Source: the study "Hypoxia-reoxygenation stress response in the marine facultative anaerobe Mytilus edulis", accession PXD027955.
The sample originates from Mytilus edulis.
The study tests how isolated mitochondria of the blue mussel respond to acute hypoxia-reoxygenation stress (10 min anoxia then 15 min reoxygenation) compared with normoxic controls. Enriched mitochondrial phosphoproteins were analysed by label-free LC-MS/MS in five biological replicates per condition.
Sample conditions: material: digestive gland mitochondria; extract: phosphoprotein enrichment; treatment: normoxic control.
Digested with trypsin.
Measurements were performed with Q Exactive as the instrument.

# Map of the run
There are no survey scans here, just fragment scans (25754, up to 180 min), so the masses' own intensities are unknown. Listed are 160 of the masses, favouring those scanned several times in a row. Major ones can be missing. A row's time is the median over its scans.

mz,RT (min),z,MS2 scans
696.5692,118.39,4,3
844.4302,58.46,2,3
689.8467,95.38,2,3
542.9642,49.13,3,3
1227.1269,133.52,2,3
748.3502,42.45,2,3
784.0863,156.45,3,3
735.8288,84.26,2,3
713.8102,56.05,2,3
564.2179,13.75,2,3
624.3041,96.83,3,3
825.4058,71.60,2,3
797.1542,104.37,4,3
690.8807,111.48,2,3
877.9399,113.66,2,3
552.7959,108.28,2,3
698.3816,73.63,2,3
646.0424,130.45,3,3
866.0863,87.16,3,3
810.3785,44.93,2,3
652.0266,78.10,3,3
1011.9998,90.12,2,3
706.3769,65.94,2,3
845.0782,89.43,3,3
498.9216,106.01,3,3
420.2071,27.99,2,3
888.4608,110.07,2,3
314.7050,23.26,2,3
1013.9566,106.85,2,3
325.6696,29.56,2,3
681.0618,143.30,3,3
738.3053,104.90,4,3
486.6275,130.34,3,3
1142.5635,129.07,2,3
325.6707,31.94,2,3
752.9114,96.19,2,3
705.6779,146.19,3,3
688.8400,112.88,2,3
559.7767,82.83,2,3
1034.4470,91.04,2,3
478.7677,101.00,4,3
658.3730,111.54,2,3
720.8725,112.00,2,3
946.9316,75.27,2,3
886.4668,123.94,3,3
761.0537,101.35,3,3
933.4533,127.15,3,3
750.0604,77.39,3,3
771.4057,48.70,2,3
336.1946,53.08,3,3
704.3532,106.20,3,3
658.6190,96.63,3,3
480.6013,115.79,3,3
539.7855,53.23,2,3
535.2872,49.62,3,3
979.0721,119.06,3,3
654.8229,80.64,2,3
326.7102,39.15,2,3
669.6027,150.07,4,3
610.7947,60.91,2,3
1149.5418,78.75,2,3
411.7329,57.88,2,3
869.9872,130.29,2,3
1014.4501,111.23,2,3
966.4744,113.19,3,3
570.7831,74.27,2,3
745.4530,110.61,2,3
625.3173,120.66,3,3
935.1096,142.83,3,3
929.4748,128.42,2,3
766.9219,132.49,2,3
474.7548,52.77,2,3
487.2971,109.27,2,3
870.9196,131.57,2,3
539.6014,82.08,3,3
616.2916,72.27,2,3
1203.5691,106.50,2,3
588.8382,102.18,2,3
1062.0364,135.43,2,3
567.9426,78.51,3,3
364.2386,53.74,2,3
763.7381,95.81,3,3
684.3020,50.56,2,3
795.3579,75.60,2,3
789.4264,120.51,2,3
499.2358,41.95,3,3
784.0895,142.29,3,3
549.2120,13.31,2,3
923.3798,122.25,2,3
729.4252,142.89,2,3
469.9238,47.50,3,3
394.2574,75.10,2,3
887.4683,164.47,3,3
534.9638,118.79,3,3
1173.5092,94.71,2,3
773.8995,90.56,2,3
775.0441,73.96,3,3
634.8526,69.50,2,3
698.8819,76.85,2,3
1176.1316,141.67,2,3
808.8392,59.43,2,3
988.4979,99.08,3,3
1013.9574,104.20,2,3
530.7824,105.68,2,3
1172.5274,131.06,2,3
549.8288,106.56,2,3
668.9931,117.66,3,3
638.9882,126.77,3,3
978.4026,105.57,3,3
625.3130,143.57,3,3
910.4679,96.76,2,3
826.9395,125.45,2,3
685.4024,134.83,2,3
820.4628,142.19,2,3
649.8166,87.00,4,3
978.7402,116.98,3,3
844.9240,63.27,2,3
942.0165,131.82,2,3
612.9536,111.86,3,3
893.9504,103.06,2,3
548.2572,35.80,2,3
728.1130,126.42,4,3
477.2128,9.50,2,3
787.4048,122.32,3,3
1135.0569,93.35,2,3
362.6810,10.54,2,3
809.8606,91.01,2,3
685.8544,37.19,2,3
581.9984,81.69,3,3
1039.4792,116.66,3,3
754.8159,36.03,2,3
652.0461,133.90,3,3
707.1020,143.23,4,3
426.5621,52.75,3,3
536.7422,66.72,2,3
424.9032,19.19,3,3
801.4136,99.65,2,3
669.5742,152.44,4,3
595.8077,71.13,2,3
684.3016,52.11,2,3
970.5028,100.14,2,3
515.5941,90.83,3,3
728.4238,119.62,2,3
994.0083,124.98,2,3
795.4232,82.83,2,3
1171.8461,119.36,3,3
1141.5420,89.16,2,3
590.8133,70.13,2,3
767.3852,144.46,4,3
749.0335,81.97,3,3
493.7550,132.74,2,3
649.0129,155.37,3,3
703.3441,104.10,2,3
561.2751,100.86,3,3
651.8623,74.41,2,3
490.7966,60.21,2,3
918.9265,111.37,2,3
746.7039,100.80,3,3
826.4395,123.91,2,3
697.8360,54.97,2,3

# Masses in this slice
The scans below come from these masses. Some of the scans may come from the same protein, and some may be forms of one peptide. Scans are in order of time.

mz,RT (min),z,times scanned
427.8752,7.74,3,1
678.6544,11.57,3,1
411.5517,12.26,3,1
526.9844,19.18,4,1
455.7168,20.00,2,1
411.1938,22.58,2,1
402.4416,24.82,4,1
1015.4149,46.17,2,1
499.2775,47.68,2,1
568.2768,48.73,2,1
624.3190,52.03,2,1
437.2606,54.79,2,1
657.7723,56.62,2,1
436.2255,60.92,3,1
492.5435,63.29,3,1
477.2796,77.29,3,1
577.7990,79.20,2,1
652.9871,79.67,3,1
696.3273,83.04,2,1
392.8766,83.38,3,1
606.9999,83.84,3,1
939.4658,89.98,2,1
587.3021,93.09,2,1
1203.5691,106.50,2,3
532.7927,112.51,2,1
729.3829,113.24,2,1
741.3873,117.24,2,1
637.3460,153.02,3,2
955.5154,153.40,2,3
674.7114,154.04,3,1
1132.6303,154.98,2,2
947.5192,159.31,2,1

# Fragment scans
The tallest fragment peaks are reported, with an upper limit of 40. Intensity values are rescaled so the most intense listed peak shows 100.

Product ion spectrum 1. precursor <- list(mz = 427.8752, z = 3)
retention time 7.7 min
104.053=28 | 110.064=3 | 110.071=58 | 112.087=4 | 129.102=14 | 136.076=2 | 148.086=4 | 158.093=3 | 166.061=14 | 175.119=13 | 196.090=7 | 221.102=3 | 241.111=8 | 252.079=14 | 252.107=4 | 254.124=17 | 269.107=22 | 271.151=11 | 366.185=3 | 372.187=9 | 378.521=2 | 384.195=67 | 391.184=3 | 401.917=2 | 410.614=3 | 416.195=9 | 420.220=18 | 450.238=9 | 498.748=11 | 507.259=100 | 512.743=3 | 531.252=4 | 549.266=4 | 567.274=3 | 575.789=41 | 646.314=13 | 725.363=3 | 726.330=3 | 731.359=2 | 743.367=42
Assignments: 175.119 [y1+] | 420.220 [y4+] | 549.266 [y5+] | 646.314 [y6+] | 743.367 [y7+] | 372.187 [y7++] | 450.238 [y8++] | 507.259 [y9++] | 575.789 [y10++] | 384.195 [y10+++] | 269.107 [b2+] | 158.093 [y1-NH3+] | 531.252 [y5-H2O+] | 725.363 [y7-H2O+] | 498.748 [y9-NH3++] | 567.274 [y10-NH3++] | 241.111 [a2+] | 252.107 [internal HN] | 271.151 [internal NR] | 104.053 [M immonium] | 110.071 [H immonium] | 112.087 [R-NH3 immonium]
Possible identities:
* MHNRPPEGTSR | secure

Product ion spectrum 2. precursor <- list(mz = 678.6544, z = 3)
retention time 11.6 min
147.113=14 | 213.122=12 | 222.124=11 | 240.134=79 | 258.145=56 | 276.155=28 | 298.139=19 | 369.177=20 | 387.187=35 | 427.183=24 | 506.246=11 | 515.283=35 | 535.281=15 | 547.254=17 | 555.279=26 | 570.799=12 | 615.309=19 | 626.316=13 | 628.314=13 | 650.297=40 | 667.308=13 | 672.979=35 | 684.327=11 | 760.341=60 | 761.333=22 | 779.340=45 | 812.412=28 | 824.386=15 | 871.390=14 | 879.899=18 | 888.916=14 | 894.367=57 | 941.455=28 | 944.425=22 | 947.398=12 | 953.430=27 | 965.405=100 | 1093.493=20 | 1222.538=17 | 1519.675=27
Assignments: 147.113 [y1+] | 276.155 [y2+] | 506.246 [y4+] | 650.297 [y6+] | 779.340 [y7+] | 894.367 [y8+] | 965.405 [y9+] | 1093.493 [y10+] | 547.254 [y10++] | 1222.538 [y11+] | 1519.675 [y14+] | 760.341 [y14++] | 824.386 [y15++] | 888.916 [y16++] | 953.430 [y17++] | 258.145 [b2+] | 387.187 [b3+] | 515.283 [b4+] | 812.412 [b7+] | 941.455 [b8+] | 535.281 [b9++] | 570.799 [b10++] | 628.314 [b11++] | 879.899 [b16++] | 944.425 [b17++] | 761.333 [y7-H2O+] | 947.398 [y9-H2O+] | 240.134 [b2-H2O+] | 369.177 [b3-H2O+] | 871.390 [b16-NH3++] | 672.979 [precursor-NH3+++] | 298.139 [internal PAE] | 427.183 [internal PAEE] | 555.279 [internal PAEEK] | 626.316 [internal PAEEKA]
Possible identities:
* KEEKPAEEKADEGSTEEK | secure

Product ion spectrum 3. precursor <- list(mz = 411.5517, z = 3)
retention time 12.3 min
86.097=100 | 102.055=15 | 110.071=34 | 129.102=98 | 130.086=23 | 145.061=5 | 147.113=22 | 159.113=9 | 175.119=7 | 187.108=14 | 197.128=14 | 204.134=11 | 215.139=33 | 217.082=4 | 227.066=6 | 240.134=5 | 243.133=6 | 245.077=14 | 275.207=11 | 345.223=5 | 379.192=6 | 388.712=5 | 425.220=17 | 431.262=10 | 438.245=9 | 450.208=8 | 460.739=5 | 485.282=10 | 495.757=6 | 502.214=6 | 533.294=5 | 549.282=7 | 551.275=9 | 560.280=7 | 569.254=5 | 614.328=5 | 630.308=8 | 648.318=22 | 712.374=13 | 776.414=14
Assignments: 147.113 [y1+] | 275.207 [y2+] | 533.294 [y4+] | 648.318 [y5+] | 776.414 [y6+] | 388.712 [y6++] | 438.245 [y7++] | 495.757 [y8++] | 560.280 [y9++] | 243.133 [b2+] | 129.102 [y1-H2O+] | 130.086 [y1-NH3+] | 630.308 [y5-H2O+] | 551.275 [y9-H2O++] | 215.139 [a2+] | 217.082 [internal ED-CO] | 227.066 [internal ED-H2O] | 245.077 [internal ED] | 502.214 [internal KDEE] | 86.097 [L/I immonium] | 102.055 [E immonium]
Possible identities:
* IEDVKDEEKK | secure

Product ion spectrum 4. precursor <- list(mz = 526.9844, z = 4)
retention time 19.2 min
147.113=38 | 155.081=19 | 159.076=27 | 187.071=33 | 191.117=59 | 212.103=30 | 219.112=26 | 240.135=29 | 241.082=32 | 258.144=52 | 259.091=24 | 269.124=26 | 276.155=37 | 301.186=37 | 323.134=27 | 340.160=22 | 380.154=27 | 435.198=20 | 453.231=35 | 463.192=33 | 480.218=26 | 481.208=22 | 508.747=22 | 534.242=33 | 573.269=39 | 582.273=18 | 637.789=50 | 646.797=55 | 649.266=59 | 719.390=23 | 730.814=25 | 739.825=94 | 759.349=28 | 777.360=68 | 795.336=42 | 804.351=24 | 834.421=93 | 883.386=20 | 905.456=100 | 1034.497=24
Assignments: 147.113 [y1+] | 276.155 [y2+] | 534.242 [y4+] | 649.266 [y5+] | 777.360 [y6+] | 905.456 [y7+] | 453.231 [y7++] | 1034.497 [y8+] | 582.273 [y9++] | 646.797 [y10++] | 739.825 [y12++] | 804.351 [y13++] | 883.386 [y15++] | 155.081 [b2+] | 269.124 [b3+] | 340.160 [b4+] | 258.144 [y2-H2O+] | 759.349 [y6-H2O+] | 508.747 [y8-H2O++] | 573.269 [y9-H2O++] | 637.789 [y10-H2O++] | 730.814 [y12-H2O++] | 323.134 [b4-NH3+] | 380.154 [b5-NH3+] | 480.218 [b6-H2O+] | 481.208 [b6-NH3+] | 159.076 [internal GT] | 187.071 [internal EG] | 212.103 [internal PN] | 241.082 [internal EE-H2O] | 259.091 [internal EE]
Possible identities:
* GPNAGTEGEEEEKKDEEEK | secure

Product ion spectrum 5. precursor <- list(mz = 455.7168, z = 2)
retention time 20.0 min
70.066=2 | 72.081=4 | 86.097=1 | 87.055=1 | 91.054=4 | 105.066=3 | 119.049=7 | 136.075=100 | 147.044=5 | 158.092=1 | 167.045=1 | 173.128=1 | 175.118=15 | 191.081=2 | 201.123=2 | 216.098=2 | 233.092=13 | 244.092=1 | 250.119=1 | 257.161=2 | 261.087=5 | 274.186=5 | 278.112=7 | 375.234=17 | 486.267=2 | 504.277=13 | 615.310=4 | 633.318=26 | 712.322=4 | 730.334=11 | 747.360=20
Assignments: 175.118 [y1+] | 274.186 [y2+] | 375.234 [y3+] | 504.277 [y4+] | 633.318 [y5+] | 747.360 [y6+] | 278.112 [b2+] | 158.092 [y1-NH3+] | 257.161 [y2-NH3+] | 486.267 [y4-H2O+] | 615.310 [y5-H2O+] | 730.334 [y6-NH3+] | 261.087 [b2-NH3+] | 250.119 [a2+] | 173.128 [internal TV-CO] | 201.123 [internal TV] | 216.098 [internal NE-CO] | 244.092 [internal NE] | 72.081 [V immonium] | 87.055 [N immonium] | 136.075 [Y immonium]
Possible identities:
* YNEETVR | secure

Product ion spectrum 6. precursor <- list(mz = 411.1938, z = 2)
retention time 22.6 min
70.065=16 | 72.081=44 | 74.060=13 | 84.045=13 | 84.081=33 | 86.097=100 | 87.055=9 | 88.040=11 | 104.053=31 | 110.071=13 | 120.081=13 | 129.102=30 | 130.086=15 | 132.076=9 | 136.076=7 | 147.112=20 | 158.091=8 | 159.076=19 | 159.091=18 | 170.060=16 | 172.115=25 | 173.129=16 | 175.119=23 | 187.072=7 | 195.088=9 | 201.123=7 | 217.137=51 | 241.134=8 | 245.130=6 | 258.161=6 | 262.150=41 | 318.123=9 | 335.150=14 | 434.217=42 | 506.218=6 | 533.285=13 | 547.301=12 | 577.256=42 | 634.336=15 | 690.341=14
Assignments: 175.119 [y1+] | 262.150 [y2+] | 506.218 [y4+] | 577.256 [y5+] | 690.341 [y6+] | 245.130 [b2+] | 158.091 [y1-NH3+] | 217.137 [a2+] | 84.045 [E-H2O immonium] | 86.097 [L/I immonium] | 88.040 [D immonium] | 104.053 [M immonium]
Possible identities:
* MLAEDSR | secure

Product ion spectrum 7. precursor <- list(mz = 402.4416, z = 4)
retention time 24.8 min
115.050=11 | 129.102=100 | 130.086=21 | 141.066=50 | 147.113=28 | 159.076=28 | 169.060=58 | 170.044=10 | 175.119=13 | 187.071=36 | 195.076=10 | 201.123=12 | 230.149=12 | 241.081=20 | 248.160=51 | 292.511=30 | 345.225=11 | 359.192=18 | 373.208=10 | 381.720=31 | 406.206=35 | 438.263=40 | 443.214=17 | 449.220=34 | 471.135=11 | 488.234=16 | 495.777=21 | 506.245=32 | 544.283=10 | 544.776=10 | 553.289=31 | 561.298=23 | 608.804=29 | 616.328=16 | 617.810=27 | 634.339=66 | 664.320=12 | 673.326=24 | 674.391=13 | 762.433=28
Assignments: 147.113 [y1+] | 248.160 [y2+] | 506.245 [y4+] | 634.339 [y5+] | 762.433 [y6+] | 381.720 [y6++] | 438.263 [y7++] | 292.511 [y7+++] | 495.777 [y8++] | 553.289 [y9++] | 617.810 [y10++] | 187.071 [b2+] | 129.102 [y1-H2O+] | 130.086 [y1-NH3+] | 230.149 [y2-H2O+] | 359.192 [y3-H2O+] | 488.234 [y4-H2O+] | 616.328 [y5-H2O+] | 373.208 [y6-NH3++] | 544.283 [y9-H2O++] | 544.776 [y9-NH3++] | 608.804 [y10-H2O++] | 673.326 [y11-H2O++] | 169.060 [b2-H2O+] | 159.076 [a2+] | 115.050 [internal GG]
Possible identities:
* EGGEEDDLKKEETK | secure

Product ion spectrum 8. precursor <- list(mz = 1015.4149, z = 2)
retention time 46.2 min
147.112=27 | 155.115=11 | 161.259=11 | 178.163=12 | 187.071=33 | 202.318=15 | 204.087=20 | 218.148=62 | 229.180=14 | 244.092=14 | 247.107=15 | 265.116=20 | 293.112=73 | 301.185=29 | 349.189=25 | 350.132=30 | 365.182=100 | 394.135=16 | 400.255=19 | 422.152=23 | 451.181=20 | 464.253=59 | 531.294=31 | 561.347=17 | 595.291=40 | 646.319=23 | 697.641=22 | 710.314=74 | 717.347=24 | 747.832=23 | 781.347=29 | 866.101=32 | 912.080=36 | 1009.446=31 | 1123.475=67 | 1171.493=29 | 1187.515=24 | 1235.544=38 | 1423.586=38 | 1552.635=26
Assignments: 147.112 [y1+] | 218.148 [y2+] | 365.182 [y3+] | 464.253 [y4+] | 595.291 [y5+] | 710.314 [y6+] | 781.347 [y7+] | 1009.446 [y9+] | 1123.475 [y10+] | 187.071 [b2+] | 350.132 [b3+] | 301.185 [y3-CH4SO+] | 400.255 [y4-CH4SO+] | 531.294 [y5-CH4SO+] | 646.319 [y6-CH4SO+] | 265.116 [internal EY-CO] | 293.112 [internal EY] | 422.152 [internal EYE]
Possible identities:
* GEYEEGNQNNNADMVM[+15.9949]AK | probable

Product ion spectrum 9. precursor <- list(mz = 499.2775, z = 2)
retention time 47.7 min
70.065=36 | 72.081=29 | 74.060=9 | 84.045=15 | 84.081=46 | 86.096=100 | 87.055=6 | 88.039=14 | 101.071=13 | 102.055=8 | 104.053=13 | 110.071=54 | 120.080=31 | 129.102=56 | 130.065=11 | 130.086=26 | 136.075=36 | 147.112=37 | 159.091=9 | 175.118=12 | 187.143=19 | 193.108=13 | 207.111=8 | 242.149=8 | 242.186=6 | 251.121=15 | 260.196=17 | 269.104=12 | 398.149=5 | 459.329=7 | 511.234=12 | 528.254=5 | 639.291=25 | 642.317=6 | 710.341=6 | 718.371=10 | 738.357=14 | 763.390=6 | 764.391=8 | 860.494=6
Assignments: 147.112 [y1+] | 260.196 [y2+] | 860.494 [y7+] | 269.104 [b2+] | 398.149 [b3+] | 511.234 [b4+] | 639.291 [b5+] | 738.357 [b6+] | 129.102 [y1-H2O+] | 130.086 [y1-NH3+] | 242.186 [y2-H2O+] | 242.149 [internal LQ] | 72.081 [V immonium] | 84.045 [E-H2O immonium] | 84.081 [K-NH3 immonium] | 86.096 [L/I immonium] | 101.071 [Q immonium] | 102.055 [E immonium] | 104.053 [M immonium] | 110.071 [H immonium]
Possible identities:
* HMELQVIK | secure

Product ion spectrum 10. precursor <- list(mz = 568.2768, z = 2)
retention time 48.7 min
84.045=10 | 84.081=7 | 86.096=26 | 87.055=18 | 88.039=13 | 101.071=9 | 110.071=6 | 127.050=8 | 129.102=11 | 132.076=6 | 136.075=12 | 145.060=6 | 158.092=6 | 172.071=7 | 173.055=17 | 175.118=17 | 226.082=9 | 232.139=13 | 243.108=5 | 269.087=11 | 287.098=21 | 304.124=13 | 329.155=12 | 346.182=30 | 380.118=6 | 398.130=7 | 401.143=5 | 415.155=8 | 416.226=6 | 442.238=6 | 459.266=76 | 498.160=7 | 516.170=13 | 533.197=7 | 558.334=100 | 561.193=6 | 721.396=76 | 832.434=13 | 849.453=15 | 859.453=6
Assignments: 175.118 [y1+] | 232.139 [y2+] | 346.182 [y3+] | 459.266 [y4+] | 558.334 [y5+] | 721.396 [y6+] | 849.453 [y7+] | 173.055 [b2+] | 287.098 [b3+] | 415.155 [b4+] | 158.092 [y1-NH3+] | 329.155 [y3-NH3+] | 442.238 [y4-NH3+] | 832.434 [y7-NH3+] | 269.087 [b3-H2O+] | 398.130 [b4-NH3+] | 561.193 [b5-NH3+] | 88.039 [a1+] | 145.060 [a2+] | 172.071 [internal GN] | 243.108 [internal NQ] | 84.045 [Q-NH3 immonium] | 86.096 [L/I immonium] | 87.055 [N immonium] | 101.071 [Q immonium] | 136.075 [Y immonium]
Possible identities:
* DGNQYVINGR | secure

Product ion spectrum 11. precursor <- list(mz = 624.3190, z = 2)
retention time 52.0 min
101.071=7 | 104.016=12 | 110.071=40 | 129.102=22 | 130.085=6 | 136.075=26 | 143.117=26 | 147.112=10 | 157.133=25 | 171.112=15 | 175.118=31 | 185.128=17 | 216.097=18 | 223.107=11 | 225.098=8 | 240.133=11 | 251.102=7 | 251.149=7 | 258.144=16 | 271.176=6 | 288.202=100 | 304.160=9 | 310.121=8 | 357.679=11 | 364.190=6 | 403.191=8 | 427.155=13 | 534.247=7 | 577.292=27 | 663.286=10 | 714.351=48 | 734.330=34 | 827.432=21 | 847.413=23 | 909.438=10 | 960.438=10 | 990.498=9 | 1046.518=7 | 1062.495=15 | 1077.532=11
Assignments: 175.118 [y1+] | 288.202 [y2+] | 577.292 [y5+] | 714.351 [y6+] | 357.679 [y6++] | 827.432 [y7+] | 990.498 [y8+] | 1077.532 [y9+] | 171.112 [b2+] | 258.144 [b3+] | 960.438 [b9+] | 271.176 [y2-NH3+] | 240.133 [b3-H2O+] | 143.117 [a2+] | 223.107 [internal SY-CO] | 225.098 [internal HS] | 251.102 [internal SY] | 251.149 [internal LH] | 427.155 [internal HSSD] | 110.071 [H immonium] | 136.075 [Y immonium]
Possible identities:
* GLSYLHSSDIR | secure
Probable co-eluting peptide: ALSQLAETEER (2+), giving 185.128 [b2+] | 304.160 [y2+] | 534.247 [y4+] | 734.330 [y6+] | 847.413 [y7+] | 1062.495 [y9+]

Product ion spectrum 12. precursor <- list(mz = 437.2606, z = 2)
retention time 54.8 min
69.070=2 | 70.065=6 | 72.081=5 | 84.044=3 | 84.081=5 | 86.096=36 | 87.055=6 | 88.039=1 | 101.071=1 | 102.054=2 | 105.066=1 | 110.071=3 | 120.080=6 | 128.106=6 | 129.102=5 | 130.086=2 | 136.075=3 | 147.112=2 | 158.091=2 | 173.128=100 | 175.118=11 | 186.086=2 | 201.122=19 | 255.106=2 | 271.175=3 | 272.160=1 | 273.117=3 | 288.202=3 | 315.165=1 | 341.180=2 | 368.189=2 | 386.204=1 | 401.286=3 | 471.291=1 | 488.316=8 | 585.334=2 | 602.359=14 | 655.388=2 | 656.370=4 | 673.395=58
Assignments: 175.118 [y1+] | 288.202 [y2+] | 401.286 [y3+] | 488.316 [y4+] | 602.359 [y5+] | 673.395 [y6+] | 201.122 [b2+] | 272.160 [b3+] | 386.204 [b4+] | 158.091 [y1-NH3+] | 271.175 [y2-NH3+] | 471.291 [y4-NH3+] | 585.334 [y5-NH3+] | 655.388 [y6-H2O+] | 656.370 [y6-NH3+] | 368.189 [b4-H2O+] | 173.128 [a2+] | 186.086 [internal AN] | 255.106 [internal ANS-H2O] | 273.117 [internal ANS] | 315.165 [internal NSL] | 86.096 [L/I immonium] | 87.055 [N immonium]
Possible identities:
* SIANSLIR | secure

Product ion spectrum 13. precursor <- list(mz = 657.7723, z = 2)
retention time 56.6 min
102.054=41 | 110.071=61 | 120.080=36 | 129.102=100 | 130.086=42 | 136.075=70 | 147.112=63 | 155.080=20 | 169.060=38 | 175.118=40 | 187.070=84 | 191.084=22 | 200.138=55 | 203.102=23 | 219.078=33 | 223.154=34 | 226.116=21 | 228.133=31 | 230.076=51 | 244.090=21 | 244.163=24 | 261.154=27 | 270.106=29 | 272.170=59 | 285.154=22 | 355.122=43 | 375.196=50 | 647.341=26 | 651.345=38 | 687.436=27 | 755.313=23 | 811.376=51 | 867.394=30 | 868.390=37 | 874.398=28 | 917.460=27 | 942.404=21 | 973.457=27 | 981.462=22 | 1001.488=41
Assignments: 147.112 [y1+] | 261.154 [y2+] | 375.196 [y3+] | 651.345 [y5+] | 811.376 [y6+] | 942.404 [y7+] | 187.070 [b2+] | 244.090 [b3+] | 129.102 [y1-H2O+] | 130.086 [y1-NH3+] | 169.060 [b2-H2O+] | 355.122 [b4-H2O+] | 102.054 [a1+] | 136.075 [Y immonium]
Possible identities:
* EGGEMC[+57.0215]YLNNK | secure

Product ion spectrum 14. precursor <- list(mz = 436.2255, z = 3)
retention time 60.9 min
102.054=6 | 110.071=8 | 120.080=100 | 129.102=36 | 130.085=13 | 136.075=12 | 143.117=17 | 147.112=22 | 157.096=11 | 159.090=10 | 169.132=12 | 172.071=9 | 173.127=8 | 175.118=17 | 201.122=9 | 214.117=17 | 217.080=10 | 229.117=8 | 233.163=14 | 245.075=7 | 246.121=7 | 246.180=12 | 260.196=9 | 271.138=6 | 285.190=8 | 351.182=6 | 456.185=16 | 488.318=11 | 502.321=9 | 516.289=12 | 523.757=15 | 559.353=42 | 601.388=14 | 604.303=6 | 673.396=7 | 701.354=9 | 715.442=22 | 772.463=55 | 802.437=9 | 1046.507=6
Assignments: 147.112 [y1+] | 673.396 [y5+] | 802.437 [y6+] | 1046.507 [y8+] | 523.757 [y8++] | 129.102 [y1-H2O+] | 130.085 [y1-NH3+] | 233.163 [a2+] | 102.054 [E immonium] | 120.080 [F immonium]
Possible identities:
* FLDEEIRQEK | probable

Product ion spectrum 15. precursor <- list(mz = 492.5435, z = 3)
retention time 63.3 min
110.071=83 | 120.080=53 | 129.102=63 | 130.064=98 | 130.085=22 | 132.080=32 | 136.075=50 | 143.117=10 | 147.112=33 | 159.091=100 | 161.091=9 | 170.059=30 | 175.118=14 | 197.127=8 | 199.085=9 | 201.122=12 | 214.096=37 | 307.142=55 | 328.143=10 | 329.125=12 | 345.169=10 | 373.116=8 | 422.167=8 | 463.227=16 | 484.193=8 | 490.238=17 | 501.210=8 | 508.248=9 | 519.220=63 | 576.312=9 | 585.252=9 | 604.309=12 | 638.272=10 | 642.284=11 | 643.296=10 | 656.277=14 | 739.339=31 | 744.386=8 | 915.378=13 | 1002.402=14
Assignments: 147.112 [y1+] | 307.142 [y2+] | 422.167 [y3+] | 519.220 [y4+] | 656.277 [y5+] | 915.378 [y8+] | 1002.402 [y9+] | 129.102 [y1-H2O+] | 130.085 [y1-NH3+] | 501.210 [y4-H2O+] | 638.272 [y5-H2O+] | 345.169 [a2+] | 373.116 [internal PDC[+57.0215]] | 110.071 [H immonium] | 159.091 [W immonium]
Possible identities:
* WWTSGAMHPDC[+57.0215]K | secure

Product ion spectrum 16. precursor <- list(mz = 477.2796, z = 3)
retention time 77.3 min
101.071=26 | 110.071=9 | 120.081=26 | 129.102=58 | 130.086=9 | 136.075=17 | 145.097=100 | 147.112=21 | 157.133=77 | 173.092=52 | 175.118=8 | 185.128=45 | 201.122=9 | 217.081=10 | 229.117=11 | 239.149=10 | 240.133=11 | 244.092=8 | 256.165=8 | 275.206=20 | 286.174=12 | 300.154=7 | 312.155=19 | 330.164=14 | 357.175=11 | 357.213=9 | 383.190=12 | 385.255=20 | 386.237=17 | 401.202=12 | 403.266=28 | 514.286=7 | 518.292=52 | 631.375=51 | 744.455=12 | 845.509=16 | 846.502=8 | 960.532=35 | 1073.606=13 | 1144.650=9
Assignments: 147.112 [y1+] | 845.509 [y8+] | 960.532 [y9+] | 1073.606 [y10+] | 357.213 [b3+] | 129.102 [y1-H2O+] | 130.086 [y1-NH3+]
Possible identities:
* KVEIDDSIAAKIK | probable

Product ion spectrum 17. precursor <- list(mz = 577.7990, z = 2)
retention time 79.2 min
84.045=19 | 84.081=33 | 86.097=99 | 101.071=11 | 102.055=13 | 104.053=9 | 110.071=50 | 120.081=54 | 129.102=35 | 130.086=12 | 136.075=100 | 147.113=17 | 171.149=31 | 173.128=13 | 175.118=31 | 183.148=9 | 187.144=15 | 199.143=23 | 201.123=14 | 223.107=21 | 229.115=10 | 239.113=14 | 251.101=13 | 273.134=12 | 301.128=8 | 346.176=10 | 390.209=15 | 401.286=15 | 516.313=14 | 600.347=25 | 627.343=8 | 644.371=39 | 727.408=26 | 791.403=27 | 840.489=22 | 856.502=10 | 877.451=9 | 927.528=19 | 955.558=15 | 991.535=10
Assignments: 175.118 [y1+] | 401.286 [y3+] | 516.313 [y4+] | 644.371 [y5+] | 791.403 [y6+] | 251.101 [b2+] | 627.343 [y5-NH3+] | 727.408 [y6-CH4SO+] | 840.489 [y7-CH4SO+] | 927.528 [y8-CH4SO+] | 346.176 [b3-H2O+] | 223.107 [a2+] | 173.128 [internal SL-CO] | 201.123 [internal SL] | 84.045 [Q-NH3 immonium] | 86.097 [L/I immonium] | 101.071 [Q immonium] | 104.053 [M immonium] | 136.075 [Y immonium]
Possible identities:
* YSLM[+15.9949]QDILR | secure

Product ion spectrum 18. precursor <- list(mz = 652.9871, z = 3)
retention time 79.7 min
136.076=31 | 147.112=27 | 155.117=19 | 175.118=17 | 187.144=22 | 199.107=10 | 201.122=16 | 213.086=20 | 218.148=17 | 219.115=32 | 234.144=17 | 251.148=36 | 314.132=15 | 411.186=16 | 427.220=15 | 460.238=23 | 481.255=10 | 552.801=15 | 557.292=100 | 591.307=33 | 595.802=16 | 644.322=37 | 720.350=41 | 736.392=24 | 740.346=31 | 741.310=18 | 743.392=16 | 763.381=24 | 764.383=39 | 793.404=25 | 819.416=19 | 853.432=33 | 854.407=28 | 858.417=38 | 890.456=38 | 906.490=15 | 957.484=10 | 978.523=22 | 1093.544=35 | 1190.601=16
Assignments: 147.112 [y1+] | 234.144 [y2+] | 460.238 [y4+] | 557.292 [y5+] | 644.322 [y6+] | 743.392 [y7+] | 858.417 [y8+] | 957.484 [y9+] | 251.148 [b2+] | 853.432 [b7+] | 427.220 [b7++] | 740.346 [b13-H2O++] | 314.132 [internal PES] | 411.186 [internal SPPE]
Possible identities:
* LHFNINNM[+15.9949]VDVSPPESK | secure
Probable co-eluting peptide: QLLELQANSAAVESTGQAK (3+), giving 218.148 [y2+] | 591.307 [y6+] | 720.350 [y7+] | 819.416 [y8+] | 890.456 [y9+]

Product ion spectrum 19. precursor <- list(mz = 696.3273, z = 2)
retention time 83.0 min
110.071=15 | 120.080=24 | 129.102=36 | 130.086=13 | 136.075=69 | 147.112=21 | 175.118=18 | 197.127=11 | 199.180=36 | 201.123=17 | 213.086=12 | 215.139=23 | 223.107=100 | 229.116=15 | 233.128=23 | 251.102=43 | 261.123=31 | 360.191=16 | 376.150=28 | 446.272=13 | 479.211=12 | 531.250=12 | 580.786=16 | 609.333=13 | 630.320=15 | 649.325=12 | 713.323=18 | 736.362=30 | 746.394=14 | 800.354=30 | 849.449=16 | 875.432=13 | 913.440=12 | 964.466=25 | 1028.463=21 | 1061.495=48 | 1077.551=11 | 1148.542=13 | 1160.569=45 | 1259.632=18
Assignments: 147.112 [y1+] | 713.323 [y6+] | 800.354 [y7+] | 913.440 [y8+] | 1028.463 [y9+] | 251.102 [b2+] | 479.211 [b4+] | 129.102 [y1-H2O+] | 130.086 [y1-NH3+] | 201.123 [y2-NH3+] | 649.325 [y6-CH4SO+] | 736.362 [y7-CH4SO+] | 964.466 [y9-CH4SO+] | 1077.551 [y10-CH4SO+] | 223.107 [a2+] | 229.116 [internal ID] | 136.075 [Y immonium]
Possible identities:
* SYIDLSGYQM[+15.9949]AK | secure

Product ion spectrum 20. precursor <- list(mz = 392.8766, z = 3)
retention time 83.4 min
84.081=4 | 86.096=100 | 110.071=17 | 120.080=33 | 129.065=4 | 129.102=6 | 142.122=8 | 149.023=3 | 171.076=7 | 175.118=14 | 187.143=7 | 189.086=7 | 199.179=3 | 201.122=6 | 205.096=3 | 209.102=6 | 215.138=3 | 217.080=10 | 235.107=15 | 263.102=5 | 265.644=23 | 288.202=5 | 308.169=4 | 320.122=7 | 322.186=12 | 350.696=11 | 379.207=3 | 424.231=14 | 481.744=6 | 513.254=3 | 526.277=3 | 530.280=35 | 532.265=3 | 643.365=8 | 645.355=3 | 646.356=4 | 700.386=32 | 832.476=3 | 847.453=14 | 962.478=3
Assignments: 175.118 [y1+] | 322.186 [y2+] | 530.280 [y4+] | 265.644 [y4++] | 643.365 [y5+] | 700.386 [y6+] | 350.696 [y6++] | 847.453 [y7+] | 424.231 [y7++] | 962.478 [y8+] | 481.744 [y8++] | 532.265 [y9++] | 215.138 [b2+] | 513.254 [y4-NH3+] | 187.143 [a2+] | 189.086 [internal TD-CO] | 205.096 [internal FG] | 209.102 [internal HA] | 217.080 [internal TD] | 235.107 [internal DF-CO] | 263.102 [internal DF] | 308.169 [internal GLH] | 320.122 [internal DFG] | 379.207 [internal GLHA] | 86.096 [L/I immonium] | 110.071 [H immonium] | 120.080 [F immonium]
Possible identities:
* ITDFGLHAFR | secure

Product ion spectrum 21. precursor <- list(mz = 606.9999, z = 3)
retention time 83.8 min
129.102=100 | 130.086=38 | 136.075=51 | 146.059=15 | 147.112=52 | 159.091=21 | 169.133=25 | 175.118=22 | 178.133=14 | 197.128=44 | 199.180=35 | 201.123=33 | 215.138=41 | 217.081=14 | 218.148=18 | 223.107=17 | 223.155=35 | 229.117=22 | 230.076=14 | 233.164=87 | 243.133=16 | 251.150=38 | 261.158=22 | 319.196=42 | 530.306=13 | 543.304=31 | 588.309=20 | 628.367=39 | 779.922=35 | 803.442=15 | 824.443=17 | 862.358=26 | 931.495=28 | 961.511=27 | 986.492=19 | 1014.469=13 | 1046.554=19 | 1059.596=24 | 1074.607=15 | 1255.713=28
Assignments: 147.112 [y1+] | 218.148 [y2+] | 319.196 [y3+] | 803.442 [y7+] | 931.495 [y8+] | 1059.596 [y9+] | 530.306 [y9++] | 1255.713 [y11+] | 628.367 [y11++] | 779.922 [y14++] | 261.158 [b2+] | 129.102 [y1-H2O+] | 130.086 [y1-NH3+] | 201.123 [y2-NH3+] | 233.164 [a2+]
Possible identities:
* FLDSTPVKQEELLTAK | secure

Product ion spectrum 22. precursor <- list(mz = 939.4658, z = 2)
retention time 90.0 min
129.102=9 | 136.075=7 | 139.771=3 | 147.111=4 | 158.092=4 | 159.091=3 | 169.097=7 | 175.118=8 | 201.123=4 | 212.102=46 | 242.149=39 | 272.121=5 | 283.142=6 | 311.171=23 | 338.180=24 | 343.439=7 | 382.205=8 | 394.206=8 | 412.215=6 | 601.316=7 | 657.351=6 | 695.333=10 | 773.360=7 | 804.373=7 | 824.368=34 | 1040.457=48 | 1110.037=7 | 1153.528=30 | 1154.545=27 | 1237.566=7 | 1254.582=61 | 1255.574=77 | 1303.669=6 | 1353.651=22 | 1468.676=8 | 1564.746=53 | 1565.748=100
Assignments: 175.118 [y1+] | 338.180 [y2+] | 695.333 [y5+] | 824.368 [y6+] | 1040.457 [y8+] | 1153.528 [y9+] | 1254.582 [y10+] | 1353.651 [y11+] | 1564.746 [y13+] | 242.149 [b3+] | 158.092 [y1-NH3+] | 1237.566 [y10-NH3+] | 169.097 [internal AP] | 201.123 [internal VT] | 212.102 [internal PN] | 283.142 [internal APN] | 311.171 [internal PNV] | 382.205 [internal APNV] | 412.215 [internal PNVT] | 136.075 [Y immonium] | 1565.748 [y13+ isotope]
Possible identities:
* AGIAPNVTLTDEEVEYR via the M+1 peak | favoured
* AGIAPN[+0.9840]VTLTDEEVEYR | outside chance

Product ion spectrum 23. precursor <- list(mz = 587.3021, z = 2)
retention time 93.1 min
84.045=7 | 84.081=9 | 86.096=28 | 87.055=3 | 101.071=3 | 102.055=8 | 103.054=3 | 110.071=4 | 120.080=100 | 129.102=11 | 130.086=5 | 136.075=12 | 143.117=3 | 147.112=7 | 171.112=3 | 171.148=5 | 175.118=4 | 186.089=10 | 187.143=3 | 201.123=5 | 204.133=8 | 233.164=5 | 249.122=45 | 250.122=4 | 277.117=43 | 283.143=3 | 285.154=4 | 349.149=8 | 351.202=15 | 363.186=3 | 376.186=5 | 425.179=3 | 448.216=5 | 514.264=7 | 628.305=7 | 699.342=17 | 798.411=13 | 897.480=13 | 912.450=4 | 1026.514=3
Assignments: 147.112 [y1+] | 204.133 [y2+] | 351.202 [y3+] | 514.264 [y4+] | 628.305 [y5+] | 699.342 [y6+] | 798.411 [y7+] | 897.480 [y8+] | 1026.514 [y9+] | 277.117 [b2+] | 376.186 [b3+] | 129.102 [y1-H2O+] | 130.086 [y1-NH3+] | 249.122 [a2+] | 143.117 [internal VA-CO] | 171.112 [internal VA] | 285.154 [internal VAN] | 349.149 [internal ANY] | 425.179 [internal NYF] | 448.216 [internal VANY] | 84.045 [E-H2O immonium] | 84.081 [K-NH3 immonium] | 87.055 [N immonium] | 102.055 [E immonium] | 120.080 [F immonium] | 136.075 [Y immonium]
Possible identities:
* FEVVANYFGK | secure

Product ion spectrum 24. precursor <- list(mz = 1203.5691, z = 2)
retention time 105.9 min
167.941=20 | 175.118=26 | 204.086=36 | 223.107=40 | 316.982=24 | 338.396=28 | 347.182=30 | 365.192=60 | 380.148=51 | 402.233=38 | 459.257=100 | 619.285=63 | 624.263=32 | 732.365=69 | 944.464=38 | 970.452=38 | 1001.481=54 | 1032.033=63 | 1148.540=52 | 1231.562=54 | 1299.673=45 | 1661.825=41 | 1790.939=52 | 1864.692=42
Assignments: none
Possible identities: unknown

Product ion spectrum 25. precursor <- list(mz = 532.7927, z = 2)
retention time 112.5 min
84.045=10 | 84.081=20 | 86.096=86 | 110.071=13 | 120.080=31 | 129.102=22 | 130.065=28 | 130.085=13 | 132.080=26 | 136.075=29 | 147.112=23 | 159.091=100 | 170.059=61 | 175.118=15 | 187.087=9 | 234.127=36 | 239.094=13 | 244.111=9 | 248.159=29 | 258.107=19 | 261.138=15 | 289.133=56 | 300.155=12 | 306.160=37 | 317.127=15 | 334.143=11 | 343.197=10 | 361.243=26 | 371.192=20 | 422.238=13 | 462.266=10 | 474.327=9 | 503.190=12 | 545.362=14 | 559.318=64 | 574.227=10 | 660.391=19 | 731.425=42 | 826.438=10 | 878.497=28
Assignments: 147.112 [y1+] | 248.159 [y2+] | 361.243 [y3+] | 474.327 [y4+] | 545.362 [y5+] | 660.391 [y6+] | 731.425 [y7+] | 878.497 [y8+] | 129.102 [y1-H2O+] | 130.085 [y1-NH3+] | 306.160 [a2+] | 258.107 [internal ADA] | 300.155 [internal DAL] | 371.192 [internal ADAL] | 84.081 [K-NH3 immonium] | 86.096 [L/I immonium] | 120.080 [F immonium] | 159.091 [W immonium]
Possible identities:
* WFADALLTK | secure

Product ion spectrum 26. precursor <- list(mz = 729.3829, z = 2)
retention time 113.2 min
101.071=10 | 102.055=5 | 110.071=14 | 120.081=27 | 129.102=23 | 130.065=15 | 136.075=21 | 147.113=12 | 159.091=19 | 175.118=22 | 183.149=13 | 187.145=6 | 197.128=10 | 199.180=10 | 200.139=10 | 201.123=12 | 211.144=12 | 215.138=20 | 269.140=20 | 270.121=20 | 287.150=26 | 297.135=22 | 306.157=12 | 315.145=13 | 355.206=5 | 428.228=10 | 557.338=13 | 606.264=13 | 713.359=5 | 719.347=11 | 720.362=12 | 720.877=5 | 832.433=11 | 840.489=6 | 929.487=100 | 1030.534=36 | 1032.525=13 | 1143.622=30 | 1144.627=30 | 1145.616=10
Assignments: 175.118 [y1+] | 306.157 [y2+] | 606.264 [y5+] | 719.347 [y6+] | 832.433 [y7+] | 929.487 [y8+] | 1030.534 [y9+] | 1143.622 [y10+] | 315.145 [b2+] | 428.228 [b3+] | 297.135 [b2-H2O+] | 101.071 [a1+] | 287.150 [a2+] | 183.149 [internal PL-CO] | 187.145 [internal LT-CO] | 197.128 [internal LT-H2O] | 211.144 [internal PL] | 215.138 [internal LT] | 102.055 [E immonium] | 159.091 [W immonium] | 1144.627 [y10+ isotope]
Possible identities:
* QWLTPLLNGEMR | secure

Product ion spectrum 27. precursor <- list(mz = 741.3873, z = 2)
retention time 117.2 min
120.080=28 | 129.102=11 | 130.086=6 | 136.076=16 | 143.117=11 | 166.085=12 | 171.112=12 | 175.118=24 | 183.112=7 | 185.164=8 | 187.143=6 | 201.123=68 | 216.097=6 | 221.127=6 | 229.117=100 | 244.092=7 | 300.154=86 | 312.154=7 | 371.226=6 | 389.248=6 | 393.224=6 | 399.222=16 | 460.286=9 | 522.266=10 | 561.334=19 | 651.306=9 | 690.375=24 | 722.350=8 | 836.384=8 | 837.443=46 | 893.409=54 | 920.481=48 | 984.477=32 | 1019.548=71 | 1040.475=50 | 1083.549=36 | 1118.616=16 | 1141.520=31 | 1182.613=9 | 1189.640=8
Assignments: 984.477 [y8+] | 1083.549 [y9+] | 229.117 [b2+] | 399.222 [b4+] | 129.102 [y1-H2O+] | 130.086 [y1-NH3+] | 201.123 [a2+] | 371.226 [a4+] | 136.076 [Y immonium]
Possible identities:
* N[+0.9840]IIGVVPYMPYSK | outside chance

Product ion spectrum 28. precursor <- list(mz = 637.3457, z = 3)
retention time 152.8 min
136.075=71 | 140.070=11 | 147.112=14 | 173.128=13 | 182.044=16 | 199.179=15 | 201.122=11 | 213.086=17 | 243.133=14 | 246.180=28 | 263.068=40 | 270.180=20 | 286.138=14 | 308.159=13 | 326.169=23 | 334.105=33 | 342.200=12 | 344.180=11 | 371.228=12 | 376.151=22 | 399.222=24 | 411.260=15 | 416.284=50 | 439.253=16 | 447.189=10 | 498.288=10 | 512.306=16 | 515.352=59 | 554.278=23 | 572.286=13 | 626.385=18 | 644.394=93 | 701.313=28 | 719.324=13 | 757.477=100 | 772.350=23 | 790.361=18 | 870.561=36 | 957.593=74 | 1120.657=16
Assignments: 147.112 [y1+] | 246.180 [y2+] | 416.284 [y4+] | 515.352 [y5+] | 644.394 [y6+] | 757.477 [y7+] | 870.561 [y8+] | 957.593 [y9+] | 1120.657 [y10+] | 344.180 [b3+] | 572.286 [b5+] | 719.324 [b6+] | 790.361 [b7+] | 626.385 [y6-H2O+] | 213.086 [b2-H2O+] | 326.169 [b3-H2O+] | 439.253 [b4-H2O+] | 554.278 [b5-H2O+] | 701.313 [b6-H2O+] | 772.350 [b7-H2O+] | 173.128 [internal SL-CO] | 201.122 [internal SL] | 243.133 [internal IE] | 263.068 [internal DM[+15.9949]] | 270.180 [internal VGL] | 286.138 [internal EVG] | 334.105 [internal DM[+15.9949]A] | 342.200 [internal LID] | 376.151 [internal IDM[+15.9949]] | 399.222 [internal IEVG] | 447.189 [internal IDM[+15.9949]A] | 136.075 [Y immonium]
Possible identities:
* ETLIDM[+15.9949]AYSLIEVGLVK | secure

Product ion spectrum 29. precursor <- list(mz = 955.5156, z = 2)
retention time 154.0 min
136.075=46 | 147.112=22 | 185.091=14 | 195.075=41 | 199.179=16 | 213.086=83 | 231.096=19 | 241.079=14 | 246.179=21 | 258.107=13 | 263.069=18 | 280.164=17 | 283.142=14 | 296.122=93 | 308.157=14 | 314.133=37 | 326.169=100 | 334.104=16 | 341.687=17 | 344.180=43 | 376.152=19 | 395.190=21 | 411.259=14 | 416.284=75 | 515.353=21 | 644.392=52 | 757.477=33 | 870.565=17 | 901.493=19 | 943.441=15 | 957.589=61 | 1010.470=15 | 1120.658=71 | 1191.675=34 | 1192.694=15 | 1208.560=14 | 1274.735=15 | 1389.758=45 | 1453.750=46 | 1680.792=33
Same neutral mass as scan 28, in a different charge state. Recurring here: scan 28's y2+, y4+, y5+, y6+, y7+, y8+, y9+ and y10+.
Assignments: 147.112 [y1+] | 246.179 [y2+] | 416.284 [y4+] | 515.353 [y5+] | 644.392 [y6+] | 757.477 [y7+] | 870.565 [y8+] | 957.589 [y9+] | 1120.658 [y10+] | 1191.675 [y11+] | 1453.750 [y13+] | 231.096 [b2+] | 344.180 [b3+] | 1274.735 [y12-CH4SO+] | 1389.758 [y13-CH4SO+] | 213.086 [b2-H2O+] | 326.169 [b3-H2O+] | 263.069 [internal DM[+15.9949]] | 334.104 [internal DM[+15.9949]A] | 376.152 [internal IDM[+15.9949]] | 136.075 [Y immonium]
Possible identities:
* ETLIDM[+15.9949]AYSLIEVGLVK | secure

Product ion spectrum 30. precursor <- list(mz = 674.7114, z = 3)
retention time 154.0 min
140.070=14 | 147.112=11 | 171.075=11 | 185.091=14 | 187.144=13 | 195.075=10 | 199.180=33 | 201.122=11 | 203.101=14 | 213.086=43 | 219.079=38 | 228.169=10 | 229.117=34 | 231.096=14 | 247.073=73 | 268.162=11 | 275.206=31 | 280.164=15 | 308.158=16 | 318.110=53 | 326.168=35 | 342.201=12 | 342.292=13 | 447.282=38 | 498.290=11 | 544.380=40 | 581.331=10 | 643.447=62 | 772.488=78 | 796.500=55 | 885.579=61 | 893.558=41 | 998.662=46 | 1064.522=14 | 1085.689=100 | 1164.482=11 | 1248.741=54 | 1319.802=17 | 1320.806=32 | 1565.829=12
Assignments: 147.112 [y1+] | 275.206 [y2+] | 544.380 [y5+] | 643.447 [y6+] | 772.488 [y7+] | 885.579 [y8+] | 998.662 [y9+] | 1085.689 [y10+] | 1248.741 [y11+] | 1319.802 [y12+] | 231.096 [b2+] | 213.086 [b2-H2O+] | 326.168 [b3-H2O+] | 203.101 [a2+] | 201.122 [internal SL] | 219.079 [internal DM-CO] | 228.169 [internal VK] | 229.117 [internal ID] | 247.073 [internal DM] | 318.110 [internal DMA] | 342.201 [internal LID]
Possible identities:
* ETLIDMAYSLIEVGLVKK | secure

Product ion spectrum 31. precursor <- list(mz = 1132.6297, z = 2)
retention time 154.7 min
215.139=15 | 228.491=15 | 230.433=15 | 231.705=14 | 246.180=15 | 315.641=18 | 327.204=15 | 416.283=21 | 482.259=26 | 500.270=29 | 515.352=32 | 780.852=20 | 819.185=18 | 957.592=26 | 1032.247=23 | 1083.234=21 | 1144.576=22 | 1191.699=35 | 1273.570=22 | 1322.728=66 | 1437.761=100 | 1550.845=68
Relative to scan 29, this peptide measures about 354.23 Da heavier. Shared peaks include scan 29's y2+, y4+, y5+, y9+ and y11+.
Assignments: 246.180 [y2+] | 416.283 [y4+] | 515.352 [y5+] | 957.592 [y9+] | 1191.699 [y11+] | 1322.728 [y12+] | 1437.761 [y13+] | 1550.845 [y14+] | 500.270 [b4+] | 1144.576 [b10+] | 482.259 [b4-H2O+] | 215.139 [a2+]
Possible identities:
* EIKETLIDMAYSLIEVGLVK | secure

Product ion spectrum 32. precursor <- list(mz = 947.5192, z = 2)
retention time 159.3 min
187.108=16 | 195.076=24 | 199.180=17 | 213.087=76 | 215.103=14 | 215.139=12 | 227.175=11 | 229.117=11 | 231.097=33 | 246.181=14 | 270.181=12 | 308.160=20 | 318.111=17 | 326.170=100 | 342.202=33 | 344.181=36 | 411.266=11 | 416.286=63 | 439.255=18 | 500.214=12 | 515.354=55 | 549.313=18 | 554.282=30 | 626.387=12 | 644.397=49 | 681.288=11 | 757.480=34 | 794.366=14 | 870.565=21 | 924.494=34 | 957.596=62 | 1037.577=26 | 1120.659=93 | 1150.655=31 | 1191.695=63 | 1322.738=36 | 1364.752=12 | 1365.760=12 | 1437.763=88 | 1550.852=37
Compared with scan 28, this peptide measures about 15.99 Da lighter. Shared peaks include scan 28's y2+, y4+, y5+, y6+, y7+, y8+, y9+ and y10+.
Assignments: 246.181 [y2+] | 416.286 [y4+] | 515.354 [y5+] | 644.397 [y6+] | 757.480 [y7+] | 870.565 [y8+] | 957.596 [y9+] | 1120.659 [y10+] | 1191.695 [y11+] | 1322.738 [y12+] | 1437.763 [y13+] | 1550.852 [y14+] | 231.097 [b2+] | 344.181 [b3+] | 626.387 [y6-H2O+] | 213.087 [b2-H2O+] | 326.170 [b3-H2O+] | 439.255 [b4-H2O+] | 554.282 [b5-H2O+] | 199.180 [internal LI-CO] | 215.139 [internal TL] | 227.175 [internal LI] | 229.117 [internal ID] | 270.181 [internal VGL] | 318.111 [internal DMA] | 342.202 [internal LID]
Possible identities:
* ETLIDMAYSLIEVGLVK | secure
Probable co-eluting peptide: DVEGQDVLLFIDNIFR (2+), giving 215.103 [b2+] | 549.313 [y4+] | 924.494 [y7+] | 1037.577 [y8+] | 1150.655 [y9+] | 1364.752 [y11+]

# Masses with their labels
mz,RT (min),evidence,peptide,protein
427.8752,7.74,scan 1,MHNRPPEGTSR,Guanylate cyclase (A0A8S3TZ56)
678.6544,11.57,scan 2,KEEKPAEEKADEGSTEEK,NAD-dependent epimerase/dehydratase domain-containing protein (A0A8S3SEA7)
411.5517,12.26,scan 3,IEDVKDEEKK,NAD-dependent epimerase/dehydratase domain-containing protein (A0A8S3SEA7)
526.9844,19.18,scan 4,GPNAGTEGEEEEKKDEEEK,NAD-dependent epimerase/dehydratase domain-containing protein (A0A8S3SEA7)
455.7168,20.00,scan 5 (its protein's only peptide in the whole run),YNEETVR,Tetraspanin (A0A8S3V7D8) (rests on one peptide)
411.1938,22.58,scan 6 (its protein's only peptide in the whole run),MLAEDSR,EFR3 (A0A8S3TF11) (rests on one peptide)
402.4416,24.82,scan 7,EGGEEDDLKKEETK,NAD-dependent epimerase/dehydratase domain-containing protein (A0A8S3SEA7)
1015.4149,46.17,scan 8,GEYEEGNQNNNADMVM[+15.9949]AK,Uncharacterized protein (A0A8S3QWV2)
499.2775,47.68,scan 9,HMELQVIK,VPS26 (A0A8S3SWG4)
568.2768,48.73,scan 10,DGNQYVINGR,ACAD10 (A0A8S3RDY9)
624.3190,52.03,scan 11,GLSYLHSSDIR,Guanylate cyclase (A0A8S3TZ56)
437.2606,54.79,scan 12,SIANSLIR,Guanylate cyclase (A0A8S3TZ56)
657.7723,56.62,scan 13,EGGEMC[+57.0215]YLNNK,SCP2 (A0A8S3UEM4)
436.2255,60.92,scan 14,FLDEEIRQEK,Uncharacterized protein (A0A8S3QWV2)
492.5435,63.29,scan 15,WWTSGAMHPDC[+57.0215]K,ACAD10 (A0A8S3RDY9)
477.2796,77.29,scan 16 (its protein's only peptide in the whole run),KVEIDDSIAAKIK,SMCHD1 (A0A8S3TRU6) (rests on one peptide)
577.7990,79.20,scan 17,YSLM[+15.9949]QDILR,Guanylate cyclase (A0A8S3TZ56)
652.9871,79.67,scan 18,LHFNINNM[+15.9949]VDVSPPESK,Uncharacterized protein (A0A8S3QWV2)
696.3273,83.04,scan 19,SYIDLSGYQM[+15.9949]AK,SCP2 (A0A8S3UEM4)
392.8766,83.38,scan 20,ITDFGLHAFR,Guanylate cyclase (A0A8S3TZ56)
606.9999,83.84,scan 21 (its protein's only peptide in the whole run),FLDSTPVKQEELLTAK,Leucine-rich melanocyte differentiation-associated protein (A0A8S3TC92) (rests on one peptide)
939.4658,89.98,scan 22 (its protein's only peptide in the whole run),AGIAPNVTLTDEEVEYR via the M+1 peak (uncertain),WD repeat-containing protein 63 (A0A8S3VAE5) (rests on one peptide)
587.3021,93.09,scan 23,FEVVANYFGK,Guanylate cyclase (A0A8S3TZ56)
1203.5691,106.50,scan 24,unknown,-
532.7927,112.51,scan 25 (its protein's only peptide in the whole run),WFADALLTK,Large ribosomal subunit protein bL32m (A0A8S3V3A2) (rests on one peptide)
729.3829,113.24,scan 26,QWLTPLLNGEMR,a variant or close relative of ACAD10 (A0A8S3RDY9)
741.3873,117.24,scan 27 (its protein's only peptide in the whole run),N[+0.9840]IIGVVPYMPYSK (only a guess),"Ribose-phosphate pyrophosphokinase N-terminal domain-containing protein (A0A8S3R6Y6), if the peptide is right (rests on one peptide)"
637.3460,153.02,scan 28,ETLIDM[+15.9949]AYSLIEVGLVK,NAD-dependent epimerase/dehydratase domain-containing protein (A0A8S3SEA7)
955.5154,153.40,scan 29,ETLIDM[+15.9949]AYSLIEVGLVK,NAD-dependent epimerase/dehydratase domain-containing protein (A0A8S3SEA7)
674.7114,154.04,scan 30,ETLIDMAYSLIEVGLVKK,NAD-dependent epimerase/dehydratase domain-containing protein (A0A8S3SEA7)
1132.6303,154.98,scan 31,EIKETLIDMAYSLIEVGLVK,NAD-dependent epimerase/dehydratase domain-containing protein (A0A8S3SEA7)
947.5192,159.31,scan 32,ETLIDMAYSLIEVGLVK,NAD-dependent epimerase/dehydratase domain-containing protein (A0A8S3SEA7)

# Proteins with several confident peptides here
- Scans 1, 11, 12, 17, 20 and 23: 6 peptides of Guanylate cyclase (MEDL_48996, A0A8S3TZ56). These scans cover residues 404-413, 632-651, 671-680, 707-717 and 856-863 of its 1066 residues.
- Scans 2, 3, 4, 7, 28, 29, 30, 31 and 32: 7 peptides of NAD-dependent epimerase/dehydratase domain-containing protein (MEDL_32712, A0A8S3SEA7). These scans cover residues 331-351, 357-375, 391-404, 409-418 and 431-448 of its 450 residues.
- Scans 8, 14 and 18: 3 peptides of Uncharacterized protein (MEDL_16221, A0A8S3QWV2). These scans cover residues 93-102 and 137-171 of its 182 residues.
- Scans 10, 15 and 26: 3 peptides of ACAD10 (MEDL_20505, A0A8S3RDY9) or of its close relatives.
- Scans 13 and 19: 2 peptides of SCP2 (MEDL_53388, A0A8S3UEM4). These scans cover residues 90-101 and 160-170 of its 242 residues.